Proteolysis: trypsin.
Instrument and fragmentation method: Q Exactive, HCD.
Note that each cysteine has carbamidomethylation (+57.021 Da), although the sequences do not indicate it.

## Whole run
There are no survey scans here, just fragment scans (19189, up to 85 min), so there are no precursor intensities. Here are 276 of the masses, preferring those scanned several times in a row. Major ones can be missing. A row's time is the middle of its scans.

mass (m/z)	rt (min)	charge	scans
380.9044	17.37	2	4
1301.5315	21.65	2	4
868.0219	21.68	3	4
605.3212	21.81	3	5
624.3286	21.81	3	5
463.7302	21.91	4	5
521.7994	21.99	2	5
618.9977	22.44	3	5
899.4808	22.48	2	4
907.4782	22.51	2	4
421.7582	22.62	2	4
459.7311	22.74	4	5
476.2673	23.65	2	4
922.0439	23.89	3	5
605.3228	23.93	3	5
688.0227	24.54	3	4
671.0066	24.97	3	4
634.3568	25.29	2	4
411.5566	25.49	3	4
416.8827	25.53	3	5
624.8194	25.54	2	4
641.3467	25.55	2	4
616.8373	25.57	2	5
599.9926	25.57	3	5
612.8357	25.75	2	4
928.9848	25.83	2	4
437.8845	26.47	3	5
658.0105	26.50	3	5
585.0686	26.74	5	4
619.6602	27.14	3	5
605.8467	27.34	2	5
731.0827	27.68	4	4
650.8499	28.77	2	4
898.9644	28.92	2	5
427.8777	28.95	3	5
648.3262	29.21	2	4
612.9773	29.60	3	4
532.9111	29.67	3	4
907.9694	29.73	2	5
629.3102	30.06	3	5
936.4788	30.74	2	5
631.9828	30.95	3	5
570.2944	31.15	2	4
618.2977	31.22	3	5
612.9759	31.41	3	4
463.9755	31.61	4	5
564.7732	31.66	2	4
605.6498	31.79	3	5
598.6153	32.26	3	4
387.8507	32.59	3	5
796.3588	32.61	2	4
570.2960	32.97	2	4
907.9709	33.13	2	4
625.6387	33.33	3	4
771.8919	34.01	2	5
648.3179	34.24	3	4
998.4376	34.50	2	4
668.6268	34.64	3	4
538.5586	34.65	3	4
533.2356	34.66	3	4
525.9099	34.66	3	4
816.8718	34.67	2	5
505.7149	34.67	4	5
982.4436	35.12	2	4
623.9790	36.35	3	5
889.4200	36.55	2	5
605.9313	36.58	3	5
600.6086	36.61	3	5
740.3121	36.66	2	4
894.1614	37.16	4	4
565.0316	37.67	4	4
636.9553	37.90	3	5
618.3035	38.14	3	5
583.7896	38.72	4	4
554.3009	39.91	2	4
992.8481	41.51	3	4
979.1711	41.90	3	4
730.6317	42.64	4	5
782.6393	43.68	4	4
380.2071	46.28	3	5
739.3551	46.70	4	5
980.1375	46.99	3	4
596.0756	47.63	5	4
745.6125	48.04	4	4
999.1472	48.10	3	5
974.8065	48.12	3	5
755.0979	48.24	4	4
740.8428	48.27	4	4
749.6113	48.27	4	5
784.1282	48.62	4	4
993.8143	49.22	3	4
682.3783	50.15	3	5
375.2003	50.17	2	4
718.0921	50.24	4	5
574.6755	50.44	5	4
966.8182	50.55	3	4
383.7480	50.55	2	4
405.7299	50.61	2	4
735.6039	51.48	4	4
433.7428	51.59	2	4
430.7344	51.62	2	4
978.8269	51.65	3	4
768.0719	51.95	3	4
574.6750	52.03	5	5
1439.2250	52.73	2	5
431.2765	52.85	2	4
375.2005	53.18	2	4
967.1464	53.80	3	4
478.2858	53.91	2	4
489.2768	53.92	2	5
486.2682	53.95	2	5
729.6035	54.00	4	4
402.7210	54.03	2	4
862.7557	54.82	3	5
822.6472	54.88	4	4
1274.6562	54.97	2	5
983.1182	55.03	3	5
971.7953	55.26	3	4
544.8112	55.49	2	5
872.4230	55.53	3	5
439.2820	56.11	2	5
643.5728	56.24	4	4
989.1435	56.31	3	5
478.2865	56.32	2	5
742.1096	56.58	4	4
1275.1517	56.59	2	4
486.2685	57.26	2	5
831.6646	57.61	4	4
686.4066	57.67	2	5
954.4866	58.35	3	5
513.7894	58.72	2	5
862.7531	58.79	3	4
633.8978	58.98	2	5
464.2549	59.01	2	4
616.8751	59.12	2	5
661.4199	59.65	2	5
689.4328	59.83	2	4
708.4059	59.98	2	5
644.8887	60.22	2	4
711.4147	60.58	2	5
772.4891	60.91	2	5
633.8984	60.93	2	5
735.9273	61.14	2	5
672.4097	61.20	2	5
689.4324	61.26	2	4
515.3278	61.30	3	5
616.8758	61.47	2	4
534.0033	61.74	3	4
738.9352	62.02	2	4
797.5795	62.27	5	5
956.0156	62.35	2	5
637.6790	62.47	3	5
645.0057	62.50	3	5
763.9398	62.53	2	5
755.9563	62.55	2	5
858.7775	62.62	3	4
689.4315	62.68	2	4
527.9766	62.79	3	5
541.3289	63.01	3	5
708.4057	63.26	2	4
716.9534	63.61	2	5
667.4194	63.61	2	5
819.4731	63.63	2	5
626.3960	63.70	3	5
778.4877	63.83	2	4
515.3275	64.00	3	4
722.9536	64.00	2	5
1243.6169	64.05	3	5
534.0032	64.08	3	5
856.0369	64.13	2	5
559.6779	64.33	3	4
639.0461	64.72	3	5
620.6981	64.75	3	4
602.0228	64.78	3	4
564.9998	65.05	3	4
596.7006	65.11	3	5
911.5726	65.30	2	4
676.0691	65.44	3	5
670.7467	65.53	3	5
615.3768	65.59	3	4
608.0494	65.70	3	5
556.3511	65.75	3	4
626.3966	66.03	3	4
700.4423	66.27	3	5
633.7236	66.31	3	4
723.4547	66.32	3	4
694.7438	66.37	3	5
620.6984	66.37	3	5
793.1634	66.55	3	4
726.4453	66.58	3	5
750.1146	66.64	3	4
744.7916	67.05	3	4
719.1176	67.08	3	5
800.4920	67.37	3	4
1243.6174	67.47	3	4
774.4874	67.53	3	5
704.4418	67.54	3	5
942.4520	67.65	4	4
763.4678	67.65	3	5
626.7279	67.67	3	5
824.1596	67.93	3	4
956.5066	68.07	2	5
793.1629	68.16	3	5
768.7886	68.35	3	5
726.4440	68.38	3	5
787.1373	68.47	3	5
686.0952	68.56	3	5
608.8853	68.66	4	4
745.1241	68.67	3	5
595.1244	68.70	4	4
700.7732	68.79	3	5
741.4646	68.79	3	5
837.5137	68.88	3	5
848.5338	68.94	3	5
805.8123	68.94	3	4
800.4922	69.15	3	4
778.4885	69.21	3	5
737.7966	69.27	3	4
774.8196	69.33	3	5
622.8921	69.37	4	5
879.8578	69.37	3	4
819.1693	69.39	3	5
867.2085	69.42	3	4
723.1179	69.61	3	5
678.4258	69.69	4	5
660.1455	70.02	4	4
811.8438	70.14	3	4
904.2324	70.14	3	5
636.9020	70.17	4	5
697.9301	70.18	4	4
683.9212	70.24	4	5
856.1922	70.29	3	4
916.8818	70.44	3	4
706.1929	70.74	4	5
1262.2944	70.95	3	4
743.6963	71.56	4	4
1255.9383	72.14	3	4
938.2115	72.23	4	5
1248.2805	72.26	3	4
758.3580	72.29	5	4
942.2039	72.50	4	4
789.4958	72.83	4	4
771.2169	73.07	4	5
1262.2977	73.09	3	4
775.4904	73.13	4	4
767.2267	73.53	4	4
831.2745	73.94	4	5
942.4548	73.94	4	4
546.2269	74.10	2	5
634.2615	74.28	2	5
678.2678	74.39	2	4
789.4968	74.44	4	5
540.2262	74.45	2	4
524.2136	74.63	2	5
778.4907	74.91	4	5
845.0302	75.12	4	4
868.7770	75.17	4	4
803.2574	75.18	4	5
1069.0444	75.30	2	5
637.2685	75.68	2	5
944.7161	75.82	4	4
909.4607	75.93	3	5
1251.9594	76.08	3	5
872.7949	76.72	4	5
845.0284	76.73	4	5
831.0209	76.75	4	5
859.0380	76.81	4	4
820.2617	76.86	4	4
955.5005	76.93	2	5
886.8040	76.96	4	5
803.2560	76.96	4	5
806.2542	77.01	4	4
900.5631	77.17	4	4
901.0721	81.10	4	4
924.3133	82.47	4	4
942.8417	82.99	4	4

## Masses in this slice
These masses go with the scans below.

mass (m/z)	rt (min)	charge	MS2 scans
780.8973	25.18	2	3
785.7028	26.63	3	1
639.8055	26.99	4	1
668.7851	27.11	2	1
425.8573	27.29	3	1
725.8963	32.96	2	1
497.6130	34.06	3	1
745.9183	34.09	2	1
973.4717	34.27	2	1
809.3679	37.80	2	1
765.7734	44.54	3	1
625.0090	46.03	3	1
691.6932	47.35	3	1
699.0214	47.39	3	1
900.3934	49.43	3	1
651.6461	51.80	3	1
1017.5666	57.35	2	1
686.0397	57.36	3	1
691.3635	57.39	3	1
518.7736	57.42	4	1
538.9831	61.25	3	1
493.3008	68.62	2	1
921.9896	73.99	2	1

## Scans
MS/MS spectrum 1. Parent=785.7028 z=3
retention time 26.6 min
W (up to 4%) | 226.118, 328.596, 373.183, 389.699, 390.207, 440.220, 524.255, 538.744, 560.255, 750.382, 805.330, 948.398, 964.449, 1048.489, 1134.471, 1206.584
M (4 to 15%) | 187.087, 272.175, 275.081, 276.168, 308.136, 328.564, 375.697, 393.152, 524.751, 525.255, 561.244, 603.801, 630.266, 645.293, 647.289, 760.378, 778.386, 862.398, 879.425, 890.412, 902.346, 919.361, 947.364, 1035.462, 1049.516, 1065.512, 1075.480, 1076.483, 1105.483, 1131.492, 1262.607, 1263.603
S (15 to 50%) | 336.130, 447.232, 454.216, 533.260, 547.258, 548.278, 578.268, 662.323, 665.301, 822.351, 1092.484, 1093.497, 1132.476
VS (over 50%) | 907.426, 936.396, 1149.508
Suggested sequence: none found

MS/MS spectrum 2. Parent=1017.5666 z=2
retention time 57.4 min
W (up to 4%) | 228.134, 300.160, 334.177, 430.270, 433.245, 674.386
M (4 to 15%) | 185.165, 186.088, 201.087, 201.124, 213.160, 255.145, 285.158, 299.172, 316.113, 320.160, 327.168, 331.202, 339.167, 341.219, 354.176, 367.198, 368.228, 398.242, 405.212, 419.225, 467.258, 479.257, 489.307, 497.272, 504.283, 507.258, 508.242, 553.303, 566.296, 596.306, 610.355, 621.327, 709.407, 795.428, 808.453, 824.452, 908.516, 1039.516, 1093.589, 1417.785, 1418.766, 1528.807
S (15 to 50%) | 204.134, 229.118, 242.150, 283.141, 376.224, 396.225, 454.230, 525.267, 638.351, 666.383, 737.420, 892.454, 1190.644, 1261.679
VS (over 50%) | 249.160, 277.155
Suggested sequence: YLVLQGVAPGQLELVSYGK - 99%
Marked peaks: 204.134 (y2+), 367.198 (y3+), 454.230 (y4+), 553.303 (y5+), 666.383 (y6+), 795.428 (y7+), 908.516 (y8+), 1093.589 (y10+), 1190.644 (y11+), 1261.679 (y12+), 277.155 (b2+), 376.224 (b3+), 489.307 (b4+), 674.386 (b6+), 1528.807 (y15-NH3+), 249.160 (a2+), 185.165 (internal LV-CO), 186.088 (internal QG), 213.160 (internal LV), 228.134 (internal GVA), 242.150 (internal LQ), 283.141 (internal PGQ), 285.158 (internal QGV), 299.172 (internal LQG), 341.219 (internal VLQ), 354.176 (internal APGQ), 396.225 (internal PGQL), 398.242 (internal VLQG), 525.267 (internal PGQLE), 638.351 (internal PGQLEL)

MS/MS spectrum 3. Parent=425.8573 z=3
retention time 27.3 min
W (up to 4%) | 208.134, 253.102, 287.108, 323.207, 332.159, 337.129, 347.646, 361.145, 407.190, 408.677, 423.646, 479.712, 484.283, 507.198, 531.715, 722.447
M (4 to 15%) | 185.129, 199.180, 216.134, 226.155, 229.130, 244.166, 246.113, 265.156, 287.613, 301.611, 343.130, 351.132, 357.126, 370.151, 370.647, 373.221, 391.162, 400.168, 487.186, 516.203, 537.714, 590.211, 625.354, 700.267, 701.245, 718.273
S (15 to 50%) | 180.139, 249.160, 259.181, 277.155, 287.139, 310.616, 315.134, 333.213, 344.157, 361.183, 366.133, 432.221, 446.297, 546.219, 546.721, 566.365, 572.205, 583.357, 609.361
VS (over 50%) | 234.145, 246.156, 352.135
Suggested sequence: ALYESELADAR and a calcium ion in place of two protons (+37.947 Da), position not fixed by the fragments - 90%
Marked peaks: 246.156 (y2+), 361.183 (y3+), 432.221 (y4+), 400.168 (y7++), 546.219 (y9++), 185.129 (b2+), 229.130 (y2-NH3+), 344.157 (y3-NH3+), 347.646 (y6-H2O++), 391.162 (y7-H2O++), 546.721 (y9++ 13C)

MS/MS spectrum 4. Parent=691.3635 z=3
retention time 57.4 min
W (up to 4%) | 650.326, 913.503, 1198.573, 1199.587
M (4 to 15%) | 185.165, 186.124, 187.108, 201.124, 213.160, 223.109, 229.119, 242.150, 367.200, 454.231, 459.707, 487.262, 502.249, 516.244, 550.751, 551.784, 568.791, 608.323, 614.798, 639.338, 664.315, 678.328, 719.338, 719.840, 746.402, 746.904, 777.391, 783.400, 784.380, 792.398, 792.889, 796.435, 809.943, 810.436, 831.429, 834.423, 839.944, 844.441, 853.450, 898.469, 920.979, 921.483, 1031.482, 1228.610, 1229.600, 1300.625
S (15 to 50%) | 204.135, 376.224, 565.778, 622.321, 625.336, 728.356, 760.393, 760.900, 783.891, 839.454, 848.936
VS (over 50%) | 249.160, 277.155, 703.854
Relative to scan 2, this peptide measures about 37.95 Da heavier. The peaks in common include scan 2's b2+, b3+, y2+, y3+ and y4+.
Suggested sequence: YLVLQGVAPGQLELVSYGK and a calcium ion in place of two protons (+37.947 Da), position not fixed by the fragments - 90%
Marked peaks: 204.135 (y2+), 367.200 (y3+), 454.231 (y4+), 614.798 (y11++), 650.326 (y12++), 728.356 (y14++), 792.398 (y15++), 848.936 (y16++), 898.469 (y17++), 277.155 (b2+), 376.224 (b3+), 186.124 (y2-H2O+), 187.108 (y2-NH3+), 719.840 (y14-NH3++), 249.160 (a2+), 185.165 (internal LV-CO), 213.160 (internal LV), 242.150 (internal LQ)

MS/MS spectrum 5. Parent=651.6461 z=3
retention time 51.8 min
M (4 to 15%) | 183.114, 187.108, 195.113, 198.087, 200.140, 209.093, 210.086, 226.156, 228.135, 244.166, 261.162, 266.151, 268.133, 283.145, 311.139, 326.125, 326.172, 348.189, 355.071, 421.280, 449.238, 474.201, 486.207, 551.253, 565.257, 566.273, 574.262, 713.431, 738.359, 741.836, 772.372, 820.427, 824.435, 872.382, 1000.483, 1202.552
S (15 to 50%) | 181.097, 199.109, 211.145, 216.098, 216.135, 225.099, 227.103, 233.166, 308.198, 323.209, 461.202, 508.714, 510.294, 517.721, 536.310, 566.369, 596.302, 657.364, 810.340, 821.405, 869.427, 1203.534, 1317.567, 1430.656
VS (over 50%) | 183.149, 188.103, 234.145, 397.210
Suggested sequence: NTPPILDSDGTYFLYSK with a sodium ion in place of a proton (+21.982 Da) (unlocalised) - 90%
Marked peaks: 234.145 (y2+), 397.210 (y3+), 199.109 (y3++), 510.294 (y4+), 657.364 (y5+), 820.427 (y6+), 1317.567 (y11+), 1430.656 (y12+), 772.372 (y13++), 869.427 (y15++), 216.098 (b2+), 216.135 (y2-H2O+), 198.087 (b2-H2O+), 821.405 (b8-NH3+), 188.103 (a2+), 308.198 (internal PPI), 421.280 (internal PPIL), 536.310 (internal PPILD)

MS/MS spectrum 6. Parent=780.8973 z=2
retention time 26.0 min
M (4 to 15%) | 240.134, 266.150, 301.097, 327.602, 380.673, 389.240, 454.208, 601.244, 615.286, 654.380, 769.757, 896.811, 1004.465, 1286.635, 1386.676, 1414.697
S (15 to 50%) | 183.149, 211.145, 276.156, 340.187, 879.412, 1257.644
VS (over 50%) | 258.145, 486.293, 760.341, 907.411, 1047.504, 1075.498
Suggested sequence: (+43.01)-CKVNSGAFPAPIEK - 60%
Marked peaks: 276.156 (y2+), 389.240 (y3+), 486.293 (y4+), 654.380 (y6+), 760.341 (b7+), 380.673 (b7++), 907.411 (b8+), 454.208 (b8++), 1004.465 (b9+), 1075.498 (b10+), 1414.697 (b13+), 258.145 (y2-H2O+), 879.412 (a8+), 1047.504 (a10+), 1386.676 (a13+), 183.149 (internal PI-CO), 211.145 (internal PI), 266.150 (internal PAP), 340.187 (internal PIE)

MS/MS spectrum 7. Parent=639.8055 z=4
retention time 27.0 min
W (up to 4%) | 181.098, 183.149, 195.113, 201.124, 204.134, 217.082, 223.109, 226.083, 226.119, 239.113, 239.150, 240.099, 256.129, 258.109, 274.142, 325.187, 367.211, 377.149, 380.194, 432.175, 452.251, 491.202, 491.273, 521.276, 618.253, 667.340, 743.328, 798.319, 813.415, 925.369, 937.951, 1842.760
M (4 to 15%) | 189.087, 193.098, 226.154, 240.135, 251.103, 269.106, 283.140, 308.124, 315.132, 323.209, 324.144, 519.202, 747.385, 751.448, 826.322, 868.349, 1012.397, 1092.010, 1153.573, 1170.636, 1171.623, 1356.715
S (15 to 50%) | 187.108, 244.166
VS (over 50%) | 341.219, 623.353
Suggested sequence: SVSTSGYSYMHWYQQKPGQPPK - 90%
Marked peaks: 244.166 (y2+), 341.219 (y3+), 623.353 (y6+), 751.448 (y7+), 1170.636 (y10+), 1356.715 (y11+), 747.385 (y12++), 937.951 (y15++), 187.108 (b2+), 274.142 (b3+), 226.154 (y2-H2O+), 323.209 (y3-H2O+), 452.251 (y4-NH3+), 256.129 (b3-H2O+), 189.087 (internal ST), 195.113 (internal PP), 223.109 (internal YS-CO), 226.119 (internal QP), 251.103 (internal YS), 269.106 (internal MH), 283.140 (internal PGQ), 308.124 (internal SGY), 324.144 (internal HW), 380.194 (internal PGQP), 519.202 (internal SYMH), 618.253 (internal YMHW)

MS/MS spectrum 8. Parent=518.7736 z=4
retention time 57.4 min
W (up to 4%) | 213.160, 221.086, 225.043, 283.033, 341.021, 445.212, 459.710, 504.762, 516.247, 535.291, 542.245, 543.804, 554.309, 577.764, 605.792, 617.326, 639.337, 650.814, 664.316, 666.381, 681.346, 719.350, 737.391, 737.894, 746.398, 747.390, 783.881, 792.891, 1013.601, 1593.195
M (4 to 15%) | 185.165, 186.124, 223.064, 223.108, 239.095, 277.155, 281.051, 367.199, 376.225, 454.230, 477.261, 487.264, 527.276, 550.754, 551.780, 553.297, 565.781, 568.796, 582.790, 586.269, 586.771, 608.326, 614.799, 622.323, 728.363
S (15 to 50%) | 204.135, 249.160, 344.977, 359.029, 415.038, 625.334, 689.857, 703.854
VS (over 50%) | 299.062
The same neutral mass as scan 4, at another charge and at about the same time. Recurring here: scan 4's b2+, b3+, y2+, y3+, y4+, y11++ and y14++.
Suggested sequence: YLVLQGVAPGQLELVSYGK + a calcium ion in place of two protons (+37.947 Da) (site open) - 90%
Marked peaks: 204.135 (y2+), 367.199 (y3+), 454.230 (y4+), 553.297 (y5+), 666.381 (y6+), 614.799 (y11++), 728.363 (y14++), 277.155 (b2+), 376.225 (b3+), 186.124 (y2-H2O+), 535.291 (y5-H2O+), 605.792 (y11-H2O++), 719.350 (y14-H2O++), 783.881 (y15-NH3++), 249.160 (a2+)

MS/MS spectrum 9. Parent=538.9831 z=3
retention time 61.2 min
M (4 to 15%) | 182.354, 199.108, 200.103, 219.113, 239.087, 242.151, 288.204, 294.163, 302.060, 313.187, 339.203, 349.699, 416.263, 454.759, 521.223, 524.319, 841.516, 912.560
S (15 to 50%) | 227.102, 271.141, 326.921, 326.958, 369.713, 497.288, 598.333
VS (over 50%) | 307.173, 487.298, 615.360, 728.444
Suggested sequence: AAQLTAFALLQAQLR - 99%
Marked peaks: 288.204 (y2+), 416.263 (y3+), 487.298 (y4+), 615.360 (y5+), 728.444 (y6+), 912.560 (y8+), 271.141 (b3+), 598.333 (y5-NH3+), 200.103 (internal AQ), 219.113 (internal AF), 242.151 (internal QL), 313.187 (internal AQL)

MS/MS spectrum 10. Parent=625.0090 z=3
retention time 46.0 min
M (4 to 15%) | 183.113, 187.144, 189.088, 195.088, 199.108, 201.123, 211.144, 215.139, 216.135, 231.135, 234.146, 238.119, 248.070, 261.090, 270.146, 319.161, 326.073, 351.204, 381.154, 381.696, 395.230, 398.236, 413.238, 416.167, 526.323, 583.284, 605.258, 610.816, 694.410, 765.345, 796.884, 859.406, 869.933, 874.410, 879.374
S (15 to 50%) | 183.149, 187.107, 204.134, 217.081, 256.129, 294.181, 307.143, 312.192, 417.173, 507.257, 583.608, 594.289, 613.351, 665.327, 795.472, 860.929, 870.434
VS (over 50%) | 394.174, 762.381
Suggested sequence: TPLTLSVTIGQPASISCK - 99%
Marked peaks: 307.143 (y2+), 394.174 (y3+), 507.257 (y4+), 594.289 (y5+), 665.327 (y6+), 762.381 (y7+), 381.696 (y7++), 199.108 (b2+), 312.192 (b3+), 413.238 (b4+), 526.323 (b5+), 613.351 (b6+), 294.181 (b3-H2O+), 395.230 (b4-H2O+), 694.410 (b7-H2O+), 183.113 (internal LS-H2O), 183.149 (internal PL-CO), 187.107 (internal SV), 187.144 (internal LT-CO), 201.123 (internal LS), 211.144 (internal PL), 215.139 (internal LT), 238.119 (internal PAS-H2O), 248.070 (internal SC), 256.129 (internal PAS)

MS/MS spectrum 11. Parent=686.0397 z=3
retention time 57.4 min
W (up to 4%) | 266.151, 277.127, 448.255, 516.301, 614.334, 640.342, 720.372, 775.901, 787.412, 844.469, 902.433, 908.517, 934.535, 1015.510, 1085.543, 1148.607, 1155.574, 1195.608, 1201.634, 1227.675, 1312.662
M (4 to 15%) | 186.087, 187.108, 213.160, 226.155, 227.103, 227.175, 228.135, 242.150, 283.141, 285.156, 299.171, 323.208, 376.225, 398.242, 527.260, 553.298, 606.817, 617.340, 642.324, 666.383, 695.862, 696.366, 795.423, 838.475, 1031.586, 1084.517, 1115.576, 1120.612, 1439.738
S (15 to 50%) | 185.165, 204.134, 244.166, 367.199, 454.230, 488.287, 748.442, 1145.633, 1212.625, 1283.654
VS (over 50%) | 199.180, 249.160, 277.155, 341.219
Suggested sequence: no peptide assigned

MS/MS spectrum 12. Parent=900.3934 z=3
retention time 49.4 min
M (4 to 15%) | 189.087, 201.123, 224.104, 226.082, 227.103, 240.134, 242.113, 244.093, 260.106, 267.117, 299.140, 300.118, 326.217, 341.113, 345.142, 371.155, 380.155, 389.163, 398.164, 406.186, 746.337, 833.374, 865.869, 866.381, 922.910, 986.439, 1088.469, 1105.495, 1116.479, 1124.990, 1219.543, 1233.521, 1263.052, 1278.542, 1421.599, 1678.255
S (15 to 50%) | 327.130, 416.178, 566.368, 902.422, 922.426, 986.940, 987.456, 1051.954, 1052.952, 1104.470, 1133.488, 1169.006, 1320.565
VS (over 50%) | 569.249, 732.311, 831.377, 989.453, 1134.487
Suggested sequence: unassigned

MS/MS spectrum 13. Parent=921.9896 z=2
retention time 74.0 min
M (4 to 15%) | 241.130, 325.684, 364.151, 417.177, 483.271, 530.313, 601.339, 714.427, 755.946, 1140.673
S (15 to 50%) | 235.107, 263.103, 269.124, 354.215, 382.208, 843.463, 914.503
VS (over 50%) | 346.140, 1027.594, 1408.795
Suggested sequence: DFTAPGNIIAEIAQLNR - 99%
Marked peaks: 530.313 (y4+), 601.339 (y5+), 714.427 (y6+), 843.463 (y7+), 914.503 (y8+), 1027.594 (y9+), 1140.673 (y10+), 1408.795 (y13+), 263.103 (b2+), 364.151 (b3+), 346.140 (b3-H2O+), 417.177 (b4-H2O+), 235.107 (a2+), 269.124 (internal PGN), 382.208 (internal PGNI)

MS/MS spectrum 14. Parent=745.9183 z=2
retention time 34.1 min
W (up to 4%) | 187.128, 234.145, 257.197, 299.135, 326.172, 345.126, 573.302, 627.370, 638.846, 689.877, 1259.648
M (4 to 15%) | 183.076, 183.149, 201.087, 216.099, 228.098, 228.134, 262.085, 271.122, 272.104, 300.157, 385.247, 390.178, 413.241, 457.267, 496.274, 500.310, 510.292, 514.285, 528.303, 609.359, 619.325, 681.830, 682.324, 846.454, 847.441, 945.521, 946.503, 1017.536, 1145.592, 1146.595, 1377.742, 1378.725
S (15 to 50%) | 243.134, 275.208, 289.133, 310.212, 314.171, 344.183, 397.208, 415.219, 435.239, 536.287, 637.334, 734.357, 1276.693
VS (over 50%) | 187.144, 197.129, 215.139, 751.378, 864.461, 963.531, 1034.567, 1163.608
Suggested sequence: ITLEAVLNTTCKK - 99%
Marked peaks: 275.208 (y2+), 435.239 (y3+), 536.287 (y4+), 637.334 (y5+), 751.378 (y6+), 864.461 (y7+), 963.531 (y8+), 1034.567 (y9+), 1163.608 (y10+), 1276.693 (y11+), 638.846 (y11++), 1377.742 (y12+), 215.139 (b2+), 457.267 (b4+), 528.303 (b5+), 627.370 (b6+), 257.197 (y2-H2O+), 619.325 (y5-H2O+), 734.357 (y6-NH3+), 846.454 (y7-H2O+), 847.441 (y7-NH3+), 945.521 (y8-H2O+), 946.503 (y8-NH3+), 1017.536 (y9-NH3+), 1145.592 (y10-H2O+), 573.302 (y10-H2O++), 197.129 (b2-H2O+), 310.212 (b3-H2O+), 510.292 (b5-H2O+), 609.359 (b6-H2O+), 187.144 (a2+), 500.310 (a5+), 183.076 (internal EA-H2O), 201.087 (internal EA), 216.099 (internal NT), 228.134 (internal LN), 243.134 (internal LE), 262.085 (internal TC), 289.133 (internal CK), 300.157 (internal EAV), 314.171 (internal LEA), 326.172 (internal TLE-H2O), 344.183 (internal TLE), 390.178 (internal TCK), 413.241 (internal LEAV), 415.219 (internal TLEA), 1146.595 (y10-H2O+ 13C)

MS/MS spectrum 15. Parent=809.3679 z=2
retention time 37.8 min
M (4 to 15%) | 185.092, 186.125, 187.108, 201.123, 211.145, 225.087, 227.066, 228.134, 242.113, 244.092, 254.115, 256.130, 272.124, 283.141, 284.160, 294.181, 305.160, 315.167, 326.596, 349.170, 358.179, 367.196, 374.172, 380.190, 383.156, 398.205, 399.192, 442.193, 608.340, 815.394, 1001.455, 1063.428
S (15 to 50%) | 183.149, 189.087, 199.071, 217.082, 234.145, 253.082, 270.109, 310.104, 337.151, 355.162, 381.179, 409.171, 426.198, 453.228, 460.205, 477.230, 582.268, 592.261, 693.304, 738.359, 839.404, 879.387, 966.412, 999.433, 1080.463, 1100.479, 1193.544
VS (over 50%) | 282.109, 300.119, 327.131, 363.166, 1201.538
Suggested sequence: DTTVTTCTGVEMFR - 99%
Marked peaks: 453.228 (y3+), 582.268 (y4+), 738.359 (y6+), 839.404 (y7+), 999.433 (y8+), 1100.479 (y9+), 1201.538 (y10+), 217.082 (b2+), 305.160 (y2-NH3+), 592.261 (y10-H2O++), 199.071 (b2-H2O+), 300.119 (b3-H2O+), 399.192 (b4-H2O+), 189.087 (a2+)

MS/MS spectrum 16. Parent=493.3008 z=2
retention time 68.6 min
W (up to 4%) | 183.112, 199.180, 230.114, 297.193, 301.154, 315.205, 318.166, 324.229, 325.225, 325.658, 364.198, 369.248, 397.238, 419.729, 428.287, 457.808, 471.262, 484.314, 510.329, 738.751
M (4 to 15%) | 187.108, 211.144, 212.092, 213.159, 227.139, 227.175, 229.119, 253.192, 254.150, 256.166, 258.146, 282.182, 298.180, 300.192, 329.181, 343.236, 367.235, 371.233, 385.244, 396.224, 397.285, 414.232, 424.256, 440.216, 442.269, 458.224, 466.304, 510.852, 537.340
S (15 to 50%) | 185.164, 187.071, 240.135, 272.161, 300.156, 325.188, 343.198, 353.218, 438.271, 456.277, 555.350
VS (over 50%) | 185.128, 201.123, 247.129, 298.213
Suggested sequence: AILVSALADI - 99%
Marked peaks: 247.129 (y2+), 318.166 (y3+), 185.128 (b2+), 298.213 (b3+), 397.285 (b4+), 484.314 (b5+), 555.350 (b6+), 229.119 (y2-H2O+), 300.156 (y3-H2O+), 466.304 (b5-H2O+), 537.340 (b6-H2O+), 240.135 (internal VSA-H2O), 254.150 (internal SAL-H2O), 256.166 (internal ALA), 258.146 (internal VSA), 272.161 (internal SAL), 282.182 (internal LVS-H2O), 300.192 (internal LVS), 343.198 (internal SALA)

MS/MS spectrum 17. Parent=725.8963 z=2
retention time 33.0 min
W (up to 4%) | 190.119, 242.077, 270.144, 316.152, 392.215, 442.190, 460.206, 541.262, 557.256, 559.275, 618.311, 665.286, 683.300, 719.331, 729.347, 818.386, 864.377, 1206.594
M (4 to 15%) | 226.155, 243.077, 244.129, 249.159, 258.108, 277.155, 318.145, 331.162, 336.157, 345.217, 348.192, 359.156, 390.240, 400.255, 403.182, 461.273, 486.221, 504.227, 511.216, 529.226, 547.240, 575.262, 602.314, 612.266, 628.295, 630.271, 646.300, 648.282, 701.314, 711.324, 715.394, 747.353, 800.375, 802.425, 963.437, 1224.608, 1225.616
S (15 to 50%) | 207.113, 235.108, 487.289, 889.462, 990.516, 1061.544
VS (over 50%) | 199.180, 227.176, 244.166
Suggested sequence: LIYATSSLDSGVPK - 99%
Marked peaks: 244.166 (y2+), 400.255 (y4+), 487.289 (y5+), 602.314 (y6+), 715.394 (y7+), 802.425 (y8+), 889.462 (y9+), 990.516 (y10+), 1061.544 (y11+), 1224.608 (y12+), 227.176 (b2+), 390.240 (b3+), 461.273 (b4+), 226.155 (y2-H2O+), 1206.594 (y12-H2O+), 199.180 (a2+), 207.113 (internal YA-CO), 235.108 (internal YA), 244.129 (internal SGV), 249.159 (internal IY-CO), 277.155 (internal IY), 316.152 (internal SLD), 318.145 (internal YAT-H2O), 336.157 (internal YAT), 348.192 (internal IYA), 359.156 (internal DSGV), 403.182 (internal SSLD), 1225.616 (y12+ 13C)

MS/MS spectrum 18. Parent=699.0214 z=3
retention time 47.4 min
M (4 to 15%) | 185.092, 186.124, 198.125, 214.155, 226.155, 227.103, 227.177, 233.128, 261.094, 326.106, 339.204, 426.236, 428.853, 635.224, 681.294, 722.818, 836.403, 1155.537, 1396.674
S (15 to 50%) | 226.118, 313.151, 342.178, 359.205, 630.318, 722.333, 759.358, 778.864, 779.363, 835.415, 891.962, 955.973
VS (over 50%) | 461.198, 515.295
Suggested sequence: SPQLLIYNANSLEDGVPSR with a sodium ion in place of a proton (+21.982 Da) (unlocalised) - 40%
Marked peaks: 359.205 (y3+), 515.295 (y5+), 630.318 (y6+), 722.333 (y13++), 778.864 (y14++), 835.415 (y15++), 891.962 (y16++), 955.973 (y17++), 185.092 (b2+), 313.151 (b3+), 426.236 (b4+), 342.178 (y3-NH3+), 198.125 (internal PQ-CO), 226.118 (internal PQ), 227.177 (internal LL), 339.204 (internal PQL), 779.363 (y14++ 13C)

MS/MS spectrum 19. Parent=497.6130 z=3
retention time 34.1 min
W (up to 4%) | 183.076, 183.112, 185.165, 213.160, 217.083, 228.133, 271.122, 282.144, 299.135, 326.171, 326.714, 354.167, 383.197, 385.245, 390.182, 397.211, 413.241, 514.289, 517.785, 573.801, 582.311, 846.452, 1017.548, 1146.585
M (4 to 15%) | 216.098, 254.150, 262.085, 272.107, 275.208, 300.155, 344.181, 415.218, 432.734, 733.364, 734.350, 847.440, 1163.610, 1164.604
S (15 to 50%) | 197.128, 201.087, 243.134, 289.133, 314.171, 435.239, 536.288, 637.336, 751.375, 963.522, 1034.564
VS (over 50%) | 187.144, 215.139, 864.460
Same neutral mass as scan 14, in a different charge state and at about the same time. The peaks in common include that scan's y3+, y4+, y5+, y6+, y7+, y8+, y9+ and y10+.
Suggested sequence: ITLEAVLNTTCKK - 99%
Marked peaks: 275.208 (y2+), 435.239 (y3+), 536.288 (y4+), 637.336 (y5+), 751.375 (y6+), 864.460 (y7+), 432.734 (y7++), 963.522 (y8+), 1034.564 (y9+), 517.785 (y9++), 1163.610 (y10+), 582.311 (y10++), 215.139 (b2+), 733.364 (y6-H2O+), 734.350 (y6-NH3+), 846.452 (y7-H2O+), 847.440 (y7-NH3+), 1017.548 (y9-NH3+), 1146.585 (y10-NH3+), 573.801 (y10-NH3++), 197.128 (b2-H2O+), 187.144 (a2+), 183.076 (internal EA-H2O), 185.165 (internal VL-CO), 201.087 (internal EA), 213.160 (internal VL), 216.098 (internal NT), 228.133 (internal LN), 243.134 (internal LE), 262.085 (internal TC), 282.144 (internal EAV-H2O), 289.133 (internal CK), 300.155 (internal EAV), 314.171 (internal LEA), 326.171 (internal TLE-H2O), 344.181 (internal TLE), 390.182 (internal TCK), 413.241 (internal LEAV), 415.218 (internal TLEA), 1164.604 (y10+ 13C)

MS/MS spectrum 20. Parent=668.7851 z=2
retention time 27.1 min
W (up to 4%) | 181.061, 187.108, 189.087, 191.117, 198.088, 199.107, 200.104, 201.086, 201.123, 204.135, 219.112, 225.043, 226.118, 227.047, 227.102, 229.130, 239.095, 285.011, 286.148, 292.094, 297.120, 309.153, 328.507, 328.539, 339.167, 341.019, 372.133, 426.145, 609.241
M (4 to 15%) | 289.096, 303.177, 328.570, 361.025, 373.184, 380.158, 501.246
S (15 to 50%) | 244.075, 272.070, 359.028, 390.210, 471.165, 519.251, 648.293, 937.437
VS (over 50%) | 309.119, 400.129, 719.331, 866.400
Suggested sequence: (-17.03)-QCQAFAEESGAR - 99%
Marked peaks: 303.177 (y3+), 390.210 (y4+), 519.251 (y5+), 648.293 (y6+), 719.331 (y7+), 866.400 (y8+), 937.437 (y9+), 272.070 (b2+), 400.129 (b3+), 471.165 (b4+), 229.130 (y2-NH3+), 286.148 (y3-NH3+), 373.184 (y4-NH3+), 501.246 (y5-H2O+), 244.075 (a2+), 372.133 (a3+), 191.117 (internal AF-CO), 200.104 (internal QA), 201.086 (internal AE), 219.112 (internal AF), 289.096 (internal CQ)

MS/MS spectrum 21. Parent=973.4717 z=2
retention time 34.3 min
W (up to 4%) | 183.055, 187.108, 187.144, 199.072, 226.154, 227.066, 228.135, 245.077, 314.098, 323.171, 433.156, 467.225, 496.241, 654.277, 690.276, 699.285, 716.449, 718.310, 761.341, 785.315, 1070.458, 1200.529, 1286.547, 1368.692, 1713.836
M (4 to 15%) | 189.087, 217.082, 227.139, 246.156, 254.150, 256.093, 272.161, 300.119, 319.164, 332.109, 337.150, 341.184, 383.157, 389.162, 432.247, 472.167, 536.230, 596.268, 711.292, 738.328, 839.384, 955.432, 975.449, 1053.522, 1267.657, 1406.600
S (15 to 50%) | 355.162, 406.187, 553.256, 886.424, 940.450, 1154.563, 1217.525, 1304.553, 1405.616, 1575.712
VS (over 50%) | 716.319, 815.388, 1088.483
Suggested sequence: QLSSLISEDSAVYFCAR - 99%
Marked peaks: 246.156 (y2+), 406.187 (y3+), 553.256 (y4+), 716.319 (y5+), 815.388 (y6+), 886.424 (y7+), 1088.483 (y9+), 1217.525 (y10+), 1304.553 (y11+), 389.162 (y3-NH3+), 536.230 (y4-NH3+), 699.285 (y5-NH3+), 1286.547 (y11-H2O+), 189.087 (internal SE-CO), 199.072 (internal SE-H2O), 217.082 (internal SE), 227.066 (internal ED-H2O), 245.077 (internal ED), 314.098 (internal SED-H2O), 332.109 (internal SED)

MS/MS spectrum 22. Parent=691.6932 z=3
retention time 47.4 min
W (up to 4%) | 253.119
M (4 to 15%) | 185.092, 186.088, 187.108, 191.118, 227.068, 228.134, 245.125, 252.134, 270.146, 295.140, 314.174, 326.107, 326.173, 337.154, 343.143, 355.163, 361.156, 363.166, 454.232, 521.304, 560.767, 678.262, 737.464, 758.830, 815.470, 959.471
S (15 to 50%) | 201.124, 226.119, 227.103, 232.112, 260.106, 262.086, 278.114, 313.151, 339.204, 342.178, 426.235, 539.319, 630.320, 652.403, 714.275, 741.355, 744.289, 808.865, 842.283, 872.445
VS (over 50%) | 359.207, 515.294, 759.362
Suggested sequence: SPQLLIYNANSLEDGVPSR - 99%
Marked peaks: 359.207 (y3+), 515.294 (y5+), 630.320 (y6+), 759.362 (y7+), 872.445 (y8+), 959.471 (y9+), 185.092 (b2+), 313.151 (b3+), 426.235 (b4+), 539.319 (b5+), 652.403 (b6+), 815.470 (b7+), 245.125 (y2-NH3+), 342.178 (y3-NH3+), 741.355 (y7-H2O+), 295.140 (b3-H2O+), 521.304 (b5-H2O+), 186.088 (internal NA), 201.124 (internal SL), 226.119 (internal PQ), 278.114 (internal YN), 339.204 (internal PQL)

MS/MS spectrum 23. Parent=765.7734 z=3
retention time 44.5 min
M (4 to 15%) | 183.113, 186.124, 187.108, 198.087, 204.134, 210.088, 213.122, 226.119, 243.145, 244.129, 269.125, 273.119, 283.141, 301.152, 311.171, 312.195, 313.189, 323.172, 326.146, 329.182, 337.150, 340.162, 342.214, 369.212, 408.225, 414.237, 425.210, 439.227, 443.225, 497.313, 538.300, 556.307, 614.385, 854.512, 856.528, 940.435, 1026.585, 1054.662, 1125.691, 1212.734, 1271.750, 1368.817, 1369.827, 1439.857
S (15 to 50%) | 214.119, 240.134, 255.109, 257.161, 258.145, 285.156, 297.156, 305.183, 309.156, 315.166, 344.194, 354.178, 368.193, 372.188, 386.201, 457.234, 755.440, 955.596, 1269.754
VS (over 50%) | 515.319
Suggested sequence: GGVSAVAGGVTAVGSAVVNKVPLTGK - 99%
Marked peaks: 204.134 (y2+), 305.183 (y3+), 515.319 (y5+), 614.385 (y6+), 856.528 (y8+), 955.596 (y9+), 1054.662 (y10+), 1125.691 (y11+), 1212.734 (y12+), 1269.754 (y13+), 1368.817 (y14+), 1439.857 (y15+), 214.119 (b3+), 301.152 (b4+), 372.188 (b5+), 187.108 (y2-NH3+), 497.313 (y5-H2O+), 283.141 (b4-H2O+), 354.178 (b5-H2O+), 186.124 (a3+), 344.194 (a5+), 226.119 (internal GVS-H2O), 240.134 (internal VSA-H2O), 243.145 (internal NK), 244.129 (internal GVS), 258.145 (internal VSA), 285.156 (internal VAGG), 312.195 (internal PLT), 313.189 (internal VVN), 315.166 (internal GVSA), 329.182 (internal SAVA), 342.214 (internal VNK), 369.212 (internal PLTG), 1369.827 (y14+ 13C)

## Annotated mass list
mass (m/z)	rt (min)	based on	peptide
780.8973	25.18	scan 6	(+43.01)-CKVNSGAFPAPIEK (uncertain)
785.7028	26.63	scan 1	unassigned
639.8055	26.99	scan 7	SVSTSGYSYMHWYQQKPGQPPK
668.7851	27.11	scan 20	(-17.03)-QCQAFAEESGAR
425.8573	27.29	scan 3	ALYESELADAR and a calcium ion in place of two protons (+37.947 Da), position not fixed by the fragments
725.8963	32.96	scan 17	LIYATSSLDSGVPK
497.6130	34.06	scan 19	ITLEAVLNTTCKK
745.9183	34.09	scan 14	ITLEAVLNTTCKK
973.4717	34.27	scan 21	QLSSLISEDSAVYFCAR
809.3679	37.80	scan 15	DTTVTTCTGVEMFR
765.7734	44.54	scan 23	GGVSAVAGGVTAVGSAVVNKVPLTGK
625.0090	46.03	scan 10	TPLTLSVTIGQPASISCK
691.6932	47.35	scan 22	SPQLLIYNANSLEDGVPSR
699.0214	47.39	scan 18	SPQLLIYNANSLEDGVPSR and a sodium ion in place of a proton (+21.982 Da), position not fixed by the fragments (only a guess)
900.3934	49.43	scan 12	unassigned
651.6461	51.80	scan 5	NTPPILDSDGTYFLYSK and a sodium ion in place of a proton (+21.982 Da), position not fixed by the fragments
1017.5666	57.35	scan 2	YLVLQGVAPGQLELVSYGK
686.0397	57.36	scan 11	unassigned
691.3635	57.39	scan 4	YLVLQGVAPGQLELVSYGK and a calcium ion in place of two protons (+37.947 Da), position not fixed by the fragments
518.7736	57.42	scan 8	YLVLQGVAPGQLELVSYGK and a calcium ion in place of two protons (+37.947 Da), position not fixed by the fragments
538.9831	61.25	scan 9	AAQLTAFALLQAQLR
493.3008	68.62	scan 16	AILVSALADI
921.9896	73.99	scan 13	DFTAPGNIIAEIAQLNR